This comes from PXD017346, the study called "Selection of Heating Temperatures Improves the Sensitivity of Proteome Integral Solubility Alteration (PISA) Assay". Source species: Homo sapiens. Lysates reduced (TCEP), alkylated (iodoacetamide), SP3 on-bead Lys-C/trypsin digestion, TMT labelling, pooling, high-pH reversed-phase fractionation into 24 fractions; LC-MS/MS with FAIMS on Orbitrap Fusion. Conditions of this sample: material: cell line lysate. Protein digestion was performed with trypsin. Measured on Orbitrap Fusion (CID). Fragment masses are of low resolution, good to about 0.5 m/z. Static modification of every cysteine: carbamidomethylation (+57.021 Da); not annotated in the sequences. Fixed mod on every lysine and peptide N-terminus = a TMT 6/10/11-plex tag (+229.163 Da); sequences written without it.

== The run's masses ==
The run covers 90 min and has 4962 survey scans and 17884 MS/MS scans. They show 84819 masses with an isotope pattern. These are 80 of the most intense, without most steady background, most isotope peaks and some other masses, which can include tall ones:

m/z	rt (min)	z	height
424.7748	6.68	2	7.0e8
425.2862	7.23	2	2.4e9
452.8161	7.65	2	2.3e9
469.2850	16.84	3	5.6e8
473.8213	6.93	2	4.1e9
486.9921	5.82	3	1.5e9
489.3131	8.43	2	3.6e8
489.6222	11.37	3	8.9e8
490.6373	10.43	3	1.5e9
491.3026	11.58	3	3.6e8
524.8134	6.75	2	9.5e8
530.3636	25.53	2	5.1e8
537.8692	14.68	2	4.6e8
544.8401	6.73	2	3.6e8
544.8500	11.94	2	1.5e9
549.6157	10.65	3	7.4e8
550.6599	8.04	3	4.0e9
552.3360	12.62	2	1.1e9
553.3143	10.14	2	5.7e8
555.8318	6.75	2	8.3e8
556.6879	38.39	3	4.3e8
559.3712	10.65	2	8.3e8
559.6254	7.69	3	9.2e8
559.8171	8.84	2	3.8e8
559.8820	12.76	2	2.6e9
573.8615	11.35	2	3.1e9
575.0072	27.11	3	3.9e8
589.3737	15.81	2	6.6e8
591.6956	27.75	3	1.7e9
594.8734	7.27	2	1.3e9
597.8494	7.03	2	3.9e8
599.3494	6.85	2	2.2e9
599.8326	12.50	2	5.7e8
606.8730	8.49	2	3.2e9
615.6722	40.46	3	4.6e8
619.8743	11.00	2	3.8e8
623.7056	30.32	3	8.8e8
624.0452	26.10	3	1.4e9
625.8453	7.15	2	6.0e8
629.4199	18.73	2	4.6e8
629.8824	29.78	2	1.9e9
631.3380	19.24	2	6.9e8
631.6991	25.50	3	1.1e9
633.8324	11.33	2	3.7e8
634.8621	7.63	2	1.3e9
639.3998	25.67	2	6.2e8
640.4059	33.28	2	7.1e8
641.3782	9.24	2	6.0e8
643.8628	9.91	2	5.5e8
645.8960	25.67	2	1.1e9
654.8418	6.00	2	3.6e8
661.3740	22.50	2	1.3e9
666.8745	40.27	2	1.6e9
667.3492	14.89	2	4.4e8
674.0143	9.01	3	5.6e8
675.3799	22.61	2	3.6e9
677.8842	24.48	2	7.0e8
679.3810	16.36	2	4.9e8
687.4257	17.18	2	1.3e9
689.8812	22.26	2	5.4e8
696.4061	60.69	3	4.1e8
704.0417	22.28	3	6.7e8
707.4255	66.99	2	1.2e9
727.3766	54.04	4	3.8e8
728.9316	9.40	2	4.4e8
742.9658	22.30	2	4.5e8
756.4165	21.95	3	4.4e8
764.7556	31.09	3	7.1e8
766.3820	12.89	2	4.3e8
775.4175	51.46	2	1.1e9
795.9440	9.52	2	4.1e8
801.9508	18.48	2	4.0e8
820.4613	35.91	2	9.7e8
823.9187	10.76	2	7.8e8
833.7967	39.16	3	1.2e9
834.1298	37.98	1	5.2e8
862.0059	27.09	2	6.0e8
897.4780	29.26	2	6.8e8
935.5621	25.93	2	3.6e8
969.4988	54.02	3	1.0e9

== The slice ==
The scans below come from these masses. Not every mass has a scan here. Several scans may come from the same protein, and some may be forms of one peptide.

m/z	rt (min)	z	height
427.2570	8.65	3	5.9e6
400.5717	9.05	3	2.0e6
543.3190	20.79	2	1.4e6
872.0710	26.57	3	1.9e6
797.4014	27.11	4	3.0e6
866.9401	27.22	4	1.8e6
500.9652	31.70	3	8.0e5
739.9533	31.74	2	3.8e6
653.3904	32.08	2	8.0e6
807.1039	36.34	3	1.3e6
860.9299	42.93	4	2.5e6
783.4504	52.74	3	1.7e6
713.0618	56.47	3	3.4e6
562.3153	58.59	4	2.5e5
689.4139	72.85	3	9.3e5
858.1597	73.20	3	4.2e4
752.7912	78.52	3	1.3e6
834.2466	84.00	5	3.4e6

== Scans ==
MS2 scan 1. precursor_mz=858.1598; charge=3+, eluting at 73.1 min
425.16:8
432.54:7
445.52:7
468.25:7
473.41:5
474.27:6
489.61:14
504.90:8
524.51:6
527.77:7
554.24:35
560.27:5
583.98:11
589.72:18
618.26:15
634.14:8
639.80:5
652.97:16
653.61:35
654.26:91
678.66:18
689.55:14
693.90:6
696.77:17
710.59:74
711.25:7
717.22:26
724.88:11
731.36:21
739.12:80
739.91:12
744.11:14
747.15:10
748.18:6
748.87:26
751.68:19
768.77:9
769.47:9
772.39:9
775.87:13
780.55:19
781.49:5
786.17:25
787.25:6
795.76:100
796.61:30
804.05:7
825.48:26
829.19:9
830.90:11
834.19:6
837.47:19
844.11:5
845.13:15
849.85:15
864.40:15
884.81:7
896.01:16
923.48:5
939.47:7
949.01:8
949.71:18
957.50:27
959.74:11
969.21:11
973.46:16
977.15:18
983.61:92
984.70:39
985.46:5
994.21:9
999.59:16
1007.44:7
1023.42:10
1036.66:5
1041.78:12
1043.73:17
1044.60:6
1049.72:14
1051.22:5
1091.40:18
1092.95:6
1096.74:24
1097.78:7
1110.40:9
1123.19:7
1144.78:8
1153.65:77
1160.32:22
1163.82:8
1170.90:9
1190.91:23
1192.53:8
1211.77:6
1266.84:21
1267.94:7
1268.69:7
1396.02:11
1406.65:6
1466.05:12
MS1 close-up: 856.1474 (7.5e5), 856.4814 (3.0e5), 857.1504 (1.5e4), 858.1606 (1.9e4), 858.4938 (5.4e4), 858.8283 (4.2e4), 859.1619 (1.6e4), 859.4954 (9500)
Candidate: DELLAQHAAGALGLPDLVAVLTR
Conf.: confident, 99%
Interpreted peaks: 474.27 b2 | 554.24 b8++ | 634.14 y12++ | 654.26 b11++ | 710.59 b12++ | 739.12 b13++ | 795.76 b14++ | 837.47 y17++ | 844.11 b15++ | 983.61 y9 | 984.70 y9 iso1 | 1036.66 b7 | 1092.95 b20++ | 1096.74 y10 | 1097.78 y10 iso1 | 1153.65 y11 | 1190.91 b22-H2O++ | 1266.84 y12 | 1267.94 y12 iso1 | 1466.05 y15

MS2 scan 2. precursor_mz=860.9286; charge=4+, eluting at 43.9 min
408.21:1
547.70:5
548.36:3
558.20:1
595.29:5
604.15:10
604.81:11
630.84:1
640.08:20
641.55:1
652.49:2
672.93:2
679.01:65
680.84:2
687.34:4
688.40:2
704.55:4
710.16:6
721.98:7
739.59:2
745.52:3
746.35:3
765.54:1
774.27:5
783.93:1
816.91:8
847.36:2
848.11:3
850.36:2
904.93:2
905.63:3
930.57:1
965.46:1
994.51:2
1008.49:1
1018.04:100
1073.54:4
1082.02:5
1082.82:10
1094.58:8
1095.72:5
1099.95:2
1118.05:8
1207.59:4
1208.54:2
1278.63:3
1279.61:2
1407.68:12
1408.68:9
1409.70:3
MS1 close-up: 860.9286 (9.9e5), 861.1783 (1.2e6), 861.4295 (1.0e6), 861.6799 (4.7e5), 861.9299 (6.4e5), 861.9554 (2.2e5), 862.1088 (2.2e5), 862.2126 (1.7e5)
Candidate: DAAAEYDELAEPQDFQDDPDIIAFRK
Conf.: confident, 99%
Interpreted peaks: 604.15 y13+++ or b9++ | 640.08 b10++ | 652.49 y9++ | 679.01 y15+++ | 687.34 b5 | 688.40 b5 iso1 | 710.16 y10++ | 745.52 y17+++ | 816.91 b13++ | 850.36 b6 | 965.46 b7 | 1082.02 y16++ | 1094.58 b8 | 1095.72 b8 iso1 | 1118.05 y17++ or b18-H2O++ | 1207.59 b9 | 1208.54 b9 iso1 | 1278.63 b10 | 1279.61 b10 iso1 | 1407.68 b11 | 1408.68 b11 iso1

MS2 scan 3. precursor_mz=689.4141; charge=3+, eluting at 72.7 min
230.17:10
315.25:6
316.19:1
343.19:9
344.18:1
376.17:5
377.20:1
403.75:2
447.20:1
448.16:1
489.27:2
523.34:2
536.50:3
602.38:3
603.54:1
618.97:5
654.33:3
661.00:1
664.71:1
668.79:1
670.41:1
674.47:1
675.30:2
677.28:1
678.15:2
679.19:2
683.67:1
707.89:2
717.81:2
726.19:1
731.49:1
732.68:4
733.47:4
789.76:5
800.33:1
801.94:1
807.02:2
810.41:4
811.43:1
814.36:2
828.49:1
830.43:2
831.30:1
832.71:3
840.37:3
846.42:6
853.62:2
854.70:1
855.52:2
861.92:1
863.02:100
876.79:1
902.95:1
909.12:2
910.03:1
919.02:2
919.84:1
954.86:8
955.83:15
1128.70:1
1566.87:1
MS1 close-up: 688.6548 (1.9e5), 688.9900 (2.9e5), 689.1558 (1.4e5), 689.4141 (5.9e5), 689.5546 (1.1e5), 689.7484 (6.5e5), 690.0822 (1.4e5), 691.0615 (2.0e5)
Candidate: IPGGATLVFEVELLK with a sodium ion in place of a proton (+21.982 Da) (unlocalised)
Conf.: tentative, 40%
Interpreted peaks: 315.25 a1 | 343.19 b1 | 376.17 y1 | 377.20 y1 iso1 | 602.38 y3 | 603.54 y3 iso1 | 618.97 b10++ | 732.68 b12++ | 789.76 b13++ | 846.42 b14++ | 853.62 y14-H2O++

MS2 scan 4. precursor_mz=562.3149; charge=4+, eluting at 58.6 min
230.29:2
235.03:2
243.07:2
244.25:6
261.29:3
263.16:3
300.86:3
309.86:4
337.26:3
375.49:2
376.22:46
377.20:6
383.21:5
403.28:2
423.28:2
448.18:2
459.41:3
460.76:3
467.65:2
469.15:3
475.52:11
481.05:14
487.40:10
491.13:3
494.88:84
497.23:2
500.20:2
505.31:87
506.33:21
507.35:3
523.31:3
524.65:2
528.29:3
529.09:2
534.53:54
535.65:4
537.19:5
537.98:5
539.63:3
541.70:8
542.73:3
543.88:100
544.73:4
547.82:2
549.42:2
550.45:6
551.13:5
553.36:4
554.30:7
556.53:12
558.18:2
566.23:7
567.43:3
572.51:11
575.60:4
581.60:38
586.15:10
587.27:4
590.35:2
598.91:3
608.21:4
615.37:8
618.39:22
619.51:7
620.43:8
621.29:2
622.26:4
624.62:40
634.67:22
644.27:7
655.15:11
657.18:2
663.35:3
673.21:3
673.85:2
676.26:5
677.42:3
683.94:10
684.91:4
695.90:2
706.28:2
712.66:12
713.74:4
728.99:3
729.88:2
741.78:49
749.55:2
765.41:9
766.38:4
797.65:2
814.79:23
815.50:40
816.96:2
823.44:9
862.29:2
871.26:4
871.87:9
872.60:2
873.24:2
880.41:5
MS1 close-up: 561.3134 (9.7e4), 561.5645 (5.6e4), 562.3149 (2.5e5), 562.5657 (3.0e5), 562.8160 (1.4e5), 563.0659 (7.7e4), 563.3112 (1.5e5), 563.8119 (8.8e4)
Candidate: AFDLFHIGHVDFLEK
Conf.: confident, 99%
Interpreted peaks: 376.22 y1 | 377.20 y1 iso1 | 475.52 y10+++ | 481.05 b6++ | 487.40 y2-H2O | 494.88 b11+++ | 505.31 y2 | 506.33 y2 iso1 | 543.88 b12+++ | 581.60 b13+++ | 618.39 y3 | 619.51 y3 iso1 | 624.62 b14+++ | 683.94 b10++ | 712.66 y10++ | 741.78 b11++ | 765.41 y4 | 766.38 y4 iso1 | 814.79 b12++ | 823.44 b5 | 871.87 b13++ | 880.41 y5

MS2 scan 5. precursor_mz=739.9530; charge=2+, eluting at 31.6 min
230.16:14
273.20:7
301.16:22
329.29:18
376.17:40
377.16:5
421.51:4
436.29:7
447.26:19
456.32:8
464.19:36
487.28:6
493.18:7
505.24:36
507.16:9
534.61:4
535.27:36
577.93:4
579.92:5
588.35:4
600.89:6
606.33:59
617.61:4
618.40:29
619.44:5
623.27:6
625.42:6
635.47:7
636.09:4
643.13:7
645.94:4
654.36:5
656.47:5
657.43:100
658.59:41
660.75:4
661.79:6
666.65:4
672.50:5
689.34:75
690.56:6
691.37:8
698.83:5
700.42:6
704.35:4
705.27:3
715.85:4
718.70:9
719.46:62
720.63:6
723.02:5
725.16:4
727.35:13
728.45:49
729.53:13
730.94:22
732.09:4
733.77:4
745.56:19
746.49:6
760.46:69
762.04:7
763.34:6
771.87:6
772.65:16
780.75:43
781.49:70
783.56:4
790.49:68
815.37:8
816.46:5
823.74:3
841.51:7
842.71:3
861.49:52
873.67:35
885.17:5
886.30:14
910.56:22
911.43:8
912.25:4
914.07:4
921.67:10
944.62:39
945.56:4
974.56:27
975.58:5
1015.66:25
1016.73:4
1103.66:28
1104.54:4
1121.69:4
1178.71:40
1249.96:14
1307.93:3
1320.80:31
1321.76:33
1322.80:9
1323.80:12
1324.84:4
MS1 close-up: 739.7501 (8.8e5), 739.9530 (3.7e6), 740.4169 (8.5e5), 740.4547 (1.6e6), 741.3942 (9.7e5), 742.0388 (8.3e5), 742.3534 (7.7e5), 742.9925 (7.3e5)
Candidate: AYAALAALEK
Conf.: confident, 99%
Interpreted peaks: 273.20 a1 | 301.16 b1 | 376.17 y1 | 377.16 y1 iso1 | 436.29 a2 | 447.26 b2-NH3 | 464.19 b2 | 487.28 y2-H2O | 505.24 y2 | 507.16 a3 | 535.27 b3 | 588.35 b4-H2O | 606.33 b4 | 618.40 y3 | 619.44 y3 iso1 | 672.50 y4-NH3 | 689.34 y4 | 691.37 a5 | 719.46 b5 | 720.63 b5 iso1 | 730.94 parent-H2O++ | 760.46 y5 | 790.49 b6 | 861.49 b7 | 873.67 y6 | 944.62 y7 | 945.56 y7 iso1 | 974.56 b8 | 975.58 b8 iso1 | 1015.66 y8 | 1016.73 y8 iso1 | 1103.66 b9 | 1104.54 b9 iso1 | 1178.71 y9

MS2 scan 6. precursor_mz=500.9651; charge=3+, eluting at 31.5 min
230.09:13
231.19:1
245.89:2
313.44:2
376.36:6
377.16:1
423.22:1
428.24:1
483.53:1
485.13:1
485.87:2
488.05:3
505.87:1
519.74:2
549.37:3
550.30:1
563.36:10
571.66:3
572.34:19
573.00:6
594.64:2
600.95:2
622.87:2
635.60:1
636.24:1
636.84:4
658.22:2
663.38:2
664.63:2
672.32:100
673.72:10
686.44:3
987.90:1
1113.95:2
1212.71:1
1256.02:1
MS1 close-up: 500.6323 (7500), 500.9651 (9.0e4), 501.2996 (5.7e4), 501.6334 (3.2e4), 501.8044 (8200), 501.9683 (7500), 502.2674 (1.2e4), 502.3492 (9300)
Candidate: AYAALAALEK plus a sodium ion in place of a proton (+21.982 Da), site not determined
Conf.: tentative, 40%
Interpreted peaks: 376.36 y1 | 488.05 b8++ | 519.74 y8++ | 563.36 b9++ | 600.95 y9++

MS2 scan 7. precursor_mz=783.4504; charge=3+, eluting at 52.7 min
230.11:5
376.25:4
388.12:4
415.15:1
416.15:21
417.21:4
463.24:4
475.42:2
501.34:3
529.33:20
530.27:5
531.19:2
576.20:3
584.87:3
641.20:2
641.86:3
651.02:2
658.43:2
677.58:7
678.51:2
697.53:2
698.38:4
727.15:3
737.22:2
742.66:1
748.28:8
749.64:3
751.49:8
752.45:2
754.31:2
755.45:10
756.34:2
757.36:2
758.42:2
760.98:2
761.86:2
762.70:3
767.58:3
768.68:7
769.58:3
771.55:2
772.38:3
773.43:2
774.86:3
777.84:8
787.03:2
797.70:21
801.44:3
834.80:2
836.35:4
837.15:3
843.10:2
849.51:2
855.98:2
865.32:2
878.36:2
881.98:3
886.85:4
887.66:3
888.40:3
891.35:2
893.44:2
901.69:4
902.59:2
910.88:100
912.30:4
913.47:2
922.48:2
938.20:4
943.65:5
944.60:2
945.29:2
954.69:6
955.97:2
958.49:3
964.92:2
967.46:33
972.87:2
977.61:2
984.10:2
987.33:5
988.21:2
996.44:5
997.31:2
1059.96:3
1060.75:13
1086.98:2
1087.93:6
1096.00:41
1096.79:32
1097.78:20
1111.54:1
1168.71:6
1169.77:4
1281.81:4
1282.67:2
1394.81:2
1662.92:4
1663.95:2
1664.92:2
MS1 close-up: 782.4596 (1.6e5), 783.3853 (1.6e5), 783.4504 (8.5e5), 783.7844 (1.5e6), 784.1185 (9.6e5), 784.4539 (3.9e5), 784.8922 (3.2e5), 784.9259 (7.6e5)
Candidate: no peptide assigned

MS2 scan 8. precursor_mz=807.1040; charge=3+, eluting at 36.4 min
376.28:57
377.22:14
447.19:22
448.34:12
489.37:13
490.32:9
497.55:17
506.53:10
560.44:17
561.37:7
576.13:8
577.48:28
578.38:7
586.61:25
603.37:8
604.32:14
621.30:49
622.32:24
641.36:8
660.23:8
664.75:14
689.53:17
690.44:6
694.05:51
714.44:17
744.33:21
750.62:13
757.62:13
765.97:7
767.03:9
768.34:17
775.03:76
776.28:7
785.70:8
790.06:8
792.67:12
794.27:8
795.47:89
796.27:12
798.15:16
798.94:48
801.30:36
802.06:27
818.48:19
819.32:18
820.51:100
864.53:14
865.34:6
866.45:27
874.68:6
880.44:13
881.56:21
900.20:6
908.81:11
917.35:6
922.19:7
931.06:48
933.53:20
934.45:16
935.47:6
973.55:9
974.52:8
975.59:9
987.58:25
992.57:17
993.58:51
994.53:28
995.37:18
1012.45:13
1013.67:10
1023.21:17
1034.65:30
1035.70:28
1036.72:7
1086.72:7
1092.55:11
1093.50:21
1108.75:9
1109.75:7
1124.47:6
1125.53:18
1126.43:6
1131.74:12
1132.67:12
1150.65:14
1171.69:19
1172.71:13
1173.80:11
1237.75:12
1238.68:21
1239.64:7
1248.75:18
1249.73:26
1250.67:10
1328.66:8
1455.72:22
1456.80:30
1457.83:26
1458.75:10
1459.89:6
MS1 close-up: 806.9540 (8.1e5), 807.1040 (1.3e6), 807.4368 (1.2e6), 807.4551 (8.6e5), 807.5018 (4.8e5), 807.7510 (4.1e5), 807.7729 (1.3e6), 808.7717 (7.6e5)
Candidate: AMGDYLIVGVHTDEEIAK
Conf.: confident, 99%
Interpreted peaks: 376.28 y1 | 377.22 y1 iso1 | 447.19 y2 | 489.37 b3 | 560.44 y3 | 561.37 y3 iso1 | 604.32 b4 | 664.75 y10++ | 689.53 y4 | 690.44 y4 iso1 | 792.67 b13-H2O++ | 818.48 y5 | 880.44 b6 | 908.81 y14++ | 933.53 y6 | 975.59 b7-H2O | 993.58 b7 | 1034.65 y7 | 1092.55 b8 | 1171.69 y8 | 1172.71 y8 iso1 | 1248.75 b10

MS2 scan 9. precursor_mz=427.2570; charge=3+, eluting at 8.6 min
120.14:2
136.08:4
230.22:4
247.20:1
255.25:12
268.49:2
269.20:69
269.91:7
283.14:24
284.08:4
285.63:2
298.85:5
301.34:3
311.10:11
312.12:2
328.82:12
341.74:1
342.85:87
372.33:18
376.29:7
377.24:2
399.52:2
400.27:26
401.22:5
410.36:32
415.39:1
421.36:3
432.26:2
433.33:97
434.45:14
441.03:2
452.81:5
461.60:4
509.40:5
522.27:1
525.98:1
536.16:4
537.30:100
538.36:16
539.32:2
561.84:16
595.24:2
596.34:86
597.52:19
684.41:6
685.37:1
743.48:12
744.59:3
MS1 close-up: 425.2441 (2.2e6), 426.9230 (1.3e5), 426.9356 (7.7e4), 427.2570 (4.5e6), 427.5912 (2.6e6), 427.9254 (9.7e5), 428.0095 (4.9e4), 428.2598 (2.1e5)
Candidate: AVHFYGK
Conf.: confident, 99%
Interpreted peaks: 120.14 F immonium | 136.08 Y immonium | 269.20 b3++ | 298.85 y3++ | 301.34 b1 | 342.85 b4++ | 372.33 a2 or y4++ | 376.29 y1 | 377.24 y1 iso1 | 400.27 b2 | 401.22 b2 iso1 | 433.33 y2 | 434.45 y2 iso1 | 452.81 b6++ | 509.40 a3 | 537.30 b3 | 538.36 b3 iso1 | 596.34 y3 | 597.52 y3 iso1 | 684.41 b4 | 685.37 b4 iso1 | 743.48 y4 | 744.59 y4 iso1

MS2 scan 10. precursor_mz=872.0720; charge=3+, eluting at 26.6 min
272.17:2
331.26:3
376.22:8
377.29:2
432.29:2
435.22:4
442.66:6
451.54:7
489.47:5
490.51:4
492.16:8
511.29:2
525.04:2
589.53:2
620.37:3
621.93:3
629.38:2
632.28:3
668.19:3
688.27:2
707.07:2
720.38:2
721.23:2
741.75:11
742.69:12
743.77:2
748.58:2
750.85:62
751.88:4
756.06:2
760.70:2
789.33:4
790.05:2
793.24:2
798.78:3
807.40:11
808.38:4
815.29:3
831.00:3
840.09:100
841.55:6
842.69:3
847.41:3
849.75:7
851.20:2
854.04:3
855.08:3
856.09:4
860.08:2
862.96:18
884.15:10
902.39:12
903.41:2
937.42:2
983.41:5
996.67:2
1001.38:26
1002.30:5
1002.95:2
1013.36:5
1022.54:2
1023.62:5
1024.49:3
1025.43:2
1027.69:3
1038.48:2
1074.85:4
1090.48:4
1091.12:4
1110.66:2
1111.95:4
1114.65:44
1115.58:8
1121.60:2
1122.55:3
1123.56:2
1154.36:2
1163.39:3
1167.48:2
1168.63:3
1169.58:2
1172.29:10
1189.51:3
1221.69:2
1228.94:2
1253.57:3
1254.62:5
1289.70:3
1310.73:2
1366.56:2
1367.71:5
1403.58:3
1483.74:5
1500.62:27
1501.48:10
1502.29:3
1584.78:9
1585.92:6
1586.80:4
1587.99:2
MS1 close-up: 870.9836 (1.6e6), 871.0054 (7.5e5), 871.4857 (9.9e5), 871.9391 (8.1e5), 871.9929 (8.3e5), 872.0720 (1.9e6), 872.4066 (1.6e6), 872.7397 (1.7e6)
Candidate: DYCFSVIPNTNGDICGHYPR
Conf.: confident, 99%
Interpreted peaks: 272.17 y2 | 435.22 y3 | 629.38 y5 | 668.19 b3 | 741.75 y13-H2O++ | 750.85 y13++ | 789.33 y6 | 807.40 y14++ | 815.29 b4 | 902.39 y7 or b5 | 983.41 b6-H2O | 1001.38 b6 | 1002.30 b6 iso1 | 1090.48 b17++ | 1114.65 b7 | 1115.58 b7 iso1 | 1172.29 b18++ | 1403.58 y12 | 1500.62 y13 | 1501.48 y13 iso1

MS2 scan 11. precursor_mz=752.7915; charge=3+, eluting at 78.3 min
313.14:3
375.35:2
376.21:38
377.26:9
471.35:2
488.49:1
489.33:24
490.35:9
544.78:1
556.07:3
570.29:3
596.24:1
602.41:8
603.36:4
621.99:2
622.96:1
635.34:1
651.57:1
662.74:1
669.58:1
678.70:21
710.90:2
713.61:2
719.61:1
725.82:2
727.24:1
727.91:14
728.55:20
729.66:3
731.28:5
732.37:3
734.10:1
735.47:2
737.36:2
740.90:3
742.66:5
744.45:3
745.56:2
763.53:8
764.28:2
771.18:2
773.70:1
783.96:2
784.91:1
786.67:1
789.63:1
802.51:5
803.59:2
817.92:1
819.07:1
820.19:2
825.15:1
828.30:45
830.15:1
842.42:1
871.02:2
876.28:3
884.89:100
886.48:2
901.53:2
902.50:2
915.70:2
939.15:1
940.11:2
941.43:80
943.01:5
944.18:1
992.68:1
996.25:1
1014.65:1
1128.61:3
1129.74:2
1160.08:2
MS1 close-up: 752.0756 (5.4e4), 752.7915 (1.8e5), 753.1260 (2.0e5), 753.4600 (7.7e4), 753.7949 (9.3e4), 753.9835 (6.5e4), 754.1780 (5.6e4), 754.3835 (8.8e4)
Candidate: QLVSGAETLNLVAEILK
Conf.: confident, 99%
Interpreted peaks: 376.21 y1 | 377.26 y1 iso1 | 489.33 y2 | 490.35 y2 iso1 | 570.29 b3 | 602.41 y3 | 603.36 y3 iso1 | 678.70 b11++ | 763.53 b13++ | 802.51 y5 | 803.59 y5 iso1 | 828.30 b14++ | 884.89 b15++ | 886.48 a7 | 901.53 y6 | 941.43 b16++

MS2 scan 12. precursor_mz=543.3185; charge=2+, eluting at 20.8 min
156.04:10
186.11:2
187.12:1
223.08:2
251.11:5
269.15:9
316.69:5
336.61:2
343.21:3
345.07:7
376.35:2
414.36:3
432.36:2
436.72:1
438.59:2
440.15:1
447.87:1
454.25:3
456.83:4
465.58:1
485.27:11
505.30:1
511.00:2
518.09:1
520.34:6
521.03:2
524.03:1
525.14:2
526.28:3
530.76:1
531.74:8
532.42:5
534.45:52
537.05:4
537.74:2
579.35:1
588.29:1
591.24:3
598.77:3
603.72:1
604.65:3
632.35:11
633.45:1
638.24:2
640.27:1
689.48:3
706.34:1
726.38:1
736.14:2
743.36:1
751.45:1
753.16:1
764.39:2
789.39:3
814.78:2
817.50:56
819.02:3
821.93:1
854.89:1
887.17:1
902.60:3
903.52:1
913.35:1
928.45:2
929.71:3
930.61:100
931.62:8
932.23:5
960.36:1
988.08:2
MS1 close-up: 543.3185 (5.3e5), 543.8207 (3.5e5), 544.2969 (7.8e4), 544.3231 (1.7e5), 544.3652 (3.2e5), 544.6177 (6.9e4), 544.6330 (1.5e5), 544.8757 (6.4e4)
Candidate: LAAFGQLH
Conf.: confident, 99%
Interpreted peaks: 156.04 y1 | 251.11 y2-H2O | 269.15 y2 | 343.21 b1 | 414.36 b2 | 454.25 y4 | 485.27 b3 | 534.45 parent-H2O++ | 632.35 b4 | 633.45 b4 iso1 | 689.48 b5 | 817.50 b6 | 902.60 a7 | 930.61 b7 | 931.62 b7 iso1

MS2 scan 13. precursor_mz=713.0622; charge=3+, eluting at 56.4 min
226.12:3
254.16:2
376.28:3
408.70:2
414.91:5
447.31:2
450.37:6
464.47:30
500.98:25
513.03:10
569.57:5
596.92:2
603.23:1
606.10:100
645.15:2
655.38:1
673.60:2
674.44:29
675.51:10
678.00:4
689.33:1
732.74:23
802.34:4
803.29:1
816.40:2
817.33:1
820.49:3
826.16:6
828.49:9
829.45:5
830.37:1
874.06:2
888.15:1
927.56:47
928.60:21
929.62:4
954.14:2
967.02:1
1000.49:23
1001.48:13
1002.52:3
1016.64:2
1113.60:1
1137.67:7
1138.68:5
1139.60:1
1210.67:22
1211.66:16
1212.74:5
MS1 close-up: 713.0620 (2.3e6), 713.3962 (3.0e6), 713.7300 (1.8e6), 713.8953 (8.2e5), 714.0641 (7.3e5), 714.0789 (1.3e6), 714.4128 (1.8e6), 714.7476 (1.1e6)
Candidate: YPLAPGVPLPSPQDLMGR
Conf.: fairly confident, 90%
Interpreted peaks: 408.70 y7++ | 464.47 b7++ | 500.98 y9++ | 513.03 b8++ | 569.57 b9++ | 606.10 y11++ | 674.44 b4 | 675.51 b4 iso1 | 732.74 y14++ | 816.40 y7 | 817.33 y7 iso1 | 828.49 b6 | 829.45 b6 iso1 | 927.56 b7 | 928.60 b7 iso1 | 1000.49 y9 | 1001.48 y9 iso1 | 1113.60 y10 | 1137.67 b9 | 1138.68 b9 iso1 | 1210.67 y11 | 1211.66 y11 iso1

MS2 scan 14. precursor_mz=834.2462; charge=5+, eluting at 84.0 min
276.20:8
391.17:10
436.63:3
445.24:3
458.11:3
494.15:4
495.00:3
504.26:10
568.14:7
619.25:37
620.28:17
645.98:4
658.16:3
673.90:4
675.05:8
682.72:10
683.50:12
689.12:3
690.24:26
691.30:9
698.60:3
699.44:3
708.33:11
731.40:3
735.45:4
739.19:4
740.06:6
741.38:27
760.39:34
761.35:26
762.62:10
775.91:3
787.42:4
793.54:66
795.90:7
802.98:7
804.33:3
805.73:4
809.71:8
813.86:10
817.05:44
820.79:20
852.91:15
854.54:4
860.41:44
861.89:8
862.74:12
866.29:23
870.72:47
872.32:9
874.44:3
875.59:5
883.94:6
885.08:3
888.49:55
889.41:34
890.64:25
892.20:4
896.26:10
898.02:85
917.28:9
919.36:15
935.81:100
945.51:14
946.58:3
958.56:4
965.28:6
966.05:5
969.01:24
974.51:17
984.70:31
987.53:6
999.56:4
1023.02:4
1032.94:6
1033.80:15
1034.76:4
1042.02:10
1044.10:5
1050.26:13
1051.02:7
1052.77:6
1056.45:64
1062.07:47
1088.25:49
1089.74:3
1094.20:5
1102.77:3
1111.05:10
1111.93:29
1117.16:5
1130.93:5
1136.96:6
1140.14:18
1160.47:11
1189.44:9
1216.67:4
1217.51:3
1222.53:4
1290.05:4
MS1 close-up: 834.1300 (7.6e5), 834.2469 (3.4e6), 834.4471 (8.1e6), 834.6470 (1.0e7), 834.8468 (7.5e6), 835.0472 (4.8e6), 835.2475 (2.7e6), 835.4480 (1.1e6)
Candidate: FEAPEALFQPHLINVEGVGVAELLFNTIQAADIDTR
Conf.: confident, 99%
Interpreted peaks: 276.20 y2 | 391.17 y3 | 504.26 y4 | 619.25 y5 | 620.28 y5 iso1 | 690.24 y6 | 691.30 y6 iso1 | 860.41 y15++ | 861.89 b13++ | 872.32 y8-NH3 | 874.44 b6 | 896.26 y16++ | 919.36 b14++ | 945.51 y17++ | 974.51 y18++ | 987.53 b7 | 1111.05 b18++ | 1189.44 b20++

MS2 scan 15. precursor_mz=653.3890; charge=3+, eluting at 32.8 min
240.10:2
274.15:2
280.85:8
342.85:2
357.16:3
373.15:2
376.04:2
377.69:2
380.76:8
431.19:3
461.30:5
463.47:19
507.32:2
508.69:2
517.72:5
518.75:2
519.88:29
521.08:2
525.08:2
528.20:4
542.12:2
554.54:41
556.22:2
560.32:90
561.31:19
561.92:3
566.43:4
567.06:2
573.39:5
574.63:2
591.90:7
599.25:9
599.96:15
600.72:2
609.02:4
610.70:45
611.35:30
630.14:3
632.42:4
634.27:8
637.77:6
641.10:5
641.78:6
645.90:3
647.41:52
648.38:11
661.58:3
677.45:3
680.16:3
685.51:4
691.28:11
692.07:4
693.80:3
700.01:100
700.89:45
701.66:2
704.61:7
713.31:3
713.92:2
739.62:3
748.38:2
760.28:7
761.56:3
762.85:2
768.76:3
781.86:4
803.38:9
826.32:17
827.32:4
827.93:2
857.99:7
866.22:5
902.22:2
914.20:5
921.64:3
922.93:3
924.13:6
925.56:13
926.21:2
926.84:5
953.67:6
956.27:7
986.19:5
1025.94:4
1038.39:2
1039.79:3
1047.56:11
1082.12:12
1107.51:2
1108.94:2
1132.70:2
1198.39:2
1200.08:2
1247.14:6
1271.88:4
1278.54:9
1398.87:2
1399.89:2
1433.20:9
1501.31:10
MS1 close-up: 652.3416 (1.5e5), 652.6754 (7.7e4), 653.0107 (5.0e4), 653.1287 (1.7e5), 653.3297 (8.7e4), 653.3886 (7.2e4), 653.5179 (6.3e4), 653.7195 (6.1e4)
Candidate: VGQQAIVLCISPSK
Conf.: confident, 99%
Interpreted peaks: 380.76 y5++ | 463.47 b7++ | 519.88 b8++ | 560.32 y3 | 561.31 y3 iso1 | 567.06 y8++ | 599.96 b9++ | 647.41 y4 | 648.38 y4 iso1 | 691.28 b11-H2O++ or b11-NH3++ | 700.01 b11++ | 925.56 b7 | 1132.70 y8 | 1398.87 b11 | 1399.89 b11 iso1

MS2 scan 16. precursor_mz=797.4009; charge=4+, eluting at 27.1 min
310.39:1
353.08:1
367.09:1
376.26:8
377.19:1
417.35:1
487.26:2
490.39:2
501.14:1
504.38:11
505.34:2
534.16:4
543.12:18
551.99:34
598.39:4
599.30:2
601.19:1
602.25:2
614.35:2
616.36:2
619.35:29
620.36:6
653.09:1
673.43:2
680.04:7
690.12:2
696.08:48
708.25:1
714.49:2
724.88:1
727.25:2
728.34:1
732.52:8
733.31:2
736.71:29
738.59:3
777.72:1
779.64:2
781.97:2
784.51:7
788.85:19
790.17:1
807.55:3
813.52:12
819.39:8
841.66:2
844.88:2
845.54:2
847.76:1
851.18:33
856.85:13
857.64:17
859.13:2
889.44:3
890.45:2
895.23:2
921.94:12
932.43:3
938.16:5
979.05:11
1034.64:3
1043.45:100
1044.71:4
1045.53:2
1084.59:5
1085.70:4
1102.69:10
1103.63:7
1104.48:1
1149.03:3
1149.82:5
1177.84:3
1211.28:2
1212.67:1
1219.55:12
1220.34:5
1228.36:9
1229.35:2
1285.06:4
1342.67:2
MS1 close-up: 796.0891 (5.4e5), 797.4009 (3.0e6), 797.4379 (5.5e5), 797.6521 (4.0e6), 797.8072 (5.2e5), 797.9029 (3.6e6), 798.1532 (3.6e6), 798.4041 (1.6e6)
Candidate: SYIDRDSEYLLQENEPDGTLDQK
Conf.: confident, 99%
Interpreted peaks: 376.26 y1 | 377.19 y1 iso1 | 504.38 y2 | 505.34 y2 iso1 | 551.99 y8++ | 598.39 b8++ | 619.35 y3 | 620.36 y3 iso1 | 680.04 b9++ | 732.52 y4 | 736.71 b10++ | 856.85 b12++ | 921.94 b13++ | 1043.45 b15++ | 1084.59 y8-H2O | 1085.70 y8-H2O iso1 | 1102.69 y8 | 1103.63 y8 iso1 | 1149.03 b17++ | 1177.84 b18++ | 1219.55 b19-NH3++ or b19-H2O++ | 1228.36 b19++

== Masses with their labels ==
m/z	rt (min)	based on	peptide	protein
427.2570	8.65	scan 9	AVHFYGK	SGTA
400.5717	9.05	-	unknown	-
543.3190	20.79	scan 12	LAAFGQLH	ILF3
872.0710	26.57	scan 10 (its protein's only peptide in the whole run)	DYCFSVIPNTNGDICGHYPR	MTMR14 (rests on one peptide)
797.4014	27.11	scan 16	SYIDRDSEYLLQENEPDGTLDQK	DHX36
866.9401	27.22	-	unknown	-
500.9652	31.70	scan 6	AYAALAALEK + a sodium ion in place of a proton (+21.982 Da) (site open) (only a guess)	ILF3, if the peptide is right
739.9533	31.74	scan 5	AYAALAALEK	ILF3
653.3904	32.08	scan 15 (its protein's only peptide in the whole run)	VGQQAIVLCISPSK	NRF1 (rests on one peptide)
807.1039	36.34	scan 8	AMGDYLIVGVHTDEEIAK	PCYT2
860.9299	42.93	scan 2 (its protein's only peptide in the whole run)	DAAAEYDELAEPQDFQDDPDIIAFRK	DCTN4 (rests on one peptide)
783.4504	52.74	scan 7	unknown	-
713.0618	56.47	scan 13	YPLAPGVPLPSPQDLMGR	PLCB3
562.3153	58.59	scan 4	AFDLFHIGHVDFLEK	PCYT2
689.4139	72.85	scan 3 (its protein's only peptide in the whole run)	IPGGATLVFEVELLK plus a sodium ion in place of a proton (+21.982 Da), site not determined (only a guess)	FKBP2, if the peptide is right (rests on one peptide)
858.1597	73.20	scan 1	DELLAQHAAGALGLPDLVAVLTR	EPPK1
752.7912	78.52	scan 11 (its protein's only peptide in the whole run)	QLVSGAETLNLVAEILK	ENTR1 (rests on one peptide)
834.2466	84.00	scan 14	FEAPEALFQPHLINVEGVGVAELLFNTIQAADIDTR	ACTR2

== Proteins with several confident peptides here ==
- Scans 4 and 8: 2 peptides of Ethanolamine-phosphate cytidylyltransferase (PCYT2, Q99447). These scans cover residues 47-64 and 221-235 of its 389 residues.
- Scans 5 and 12: 2 peptides of Interleukin enhancer-binding factor 3 (ILF3, Q12906). These scans cover residues 324-331 and 578-587 of its 894 residues. Scan 6 may belong here too.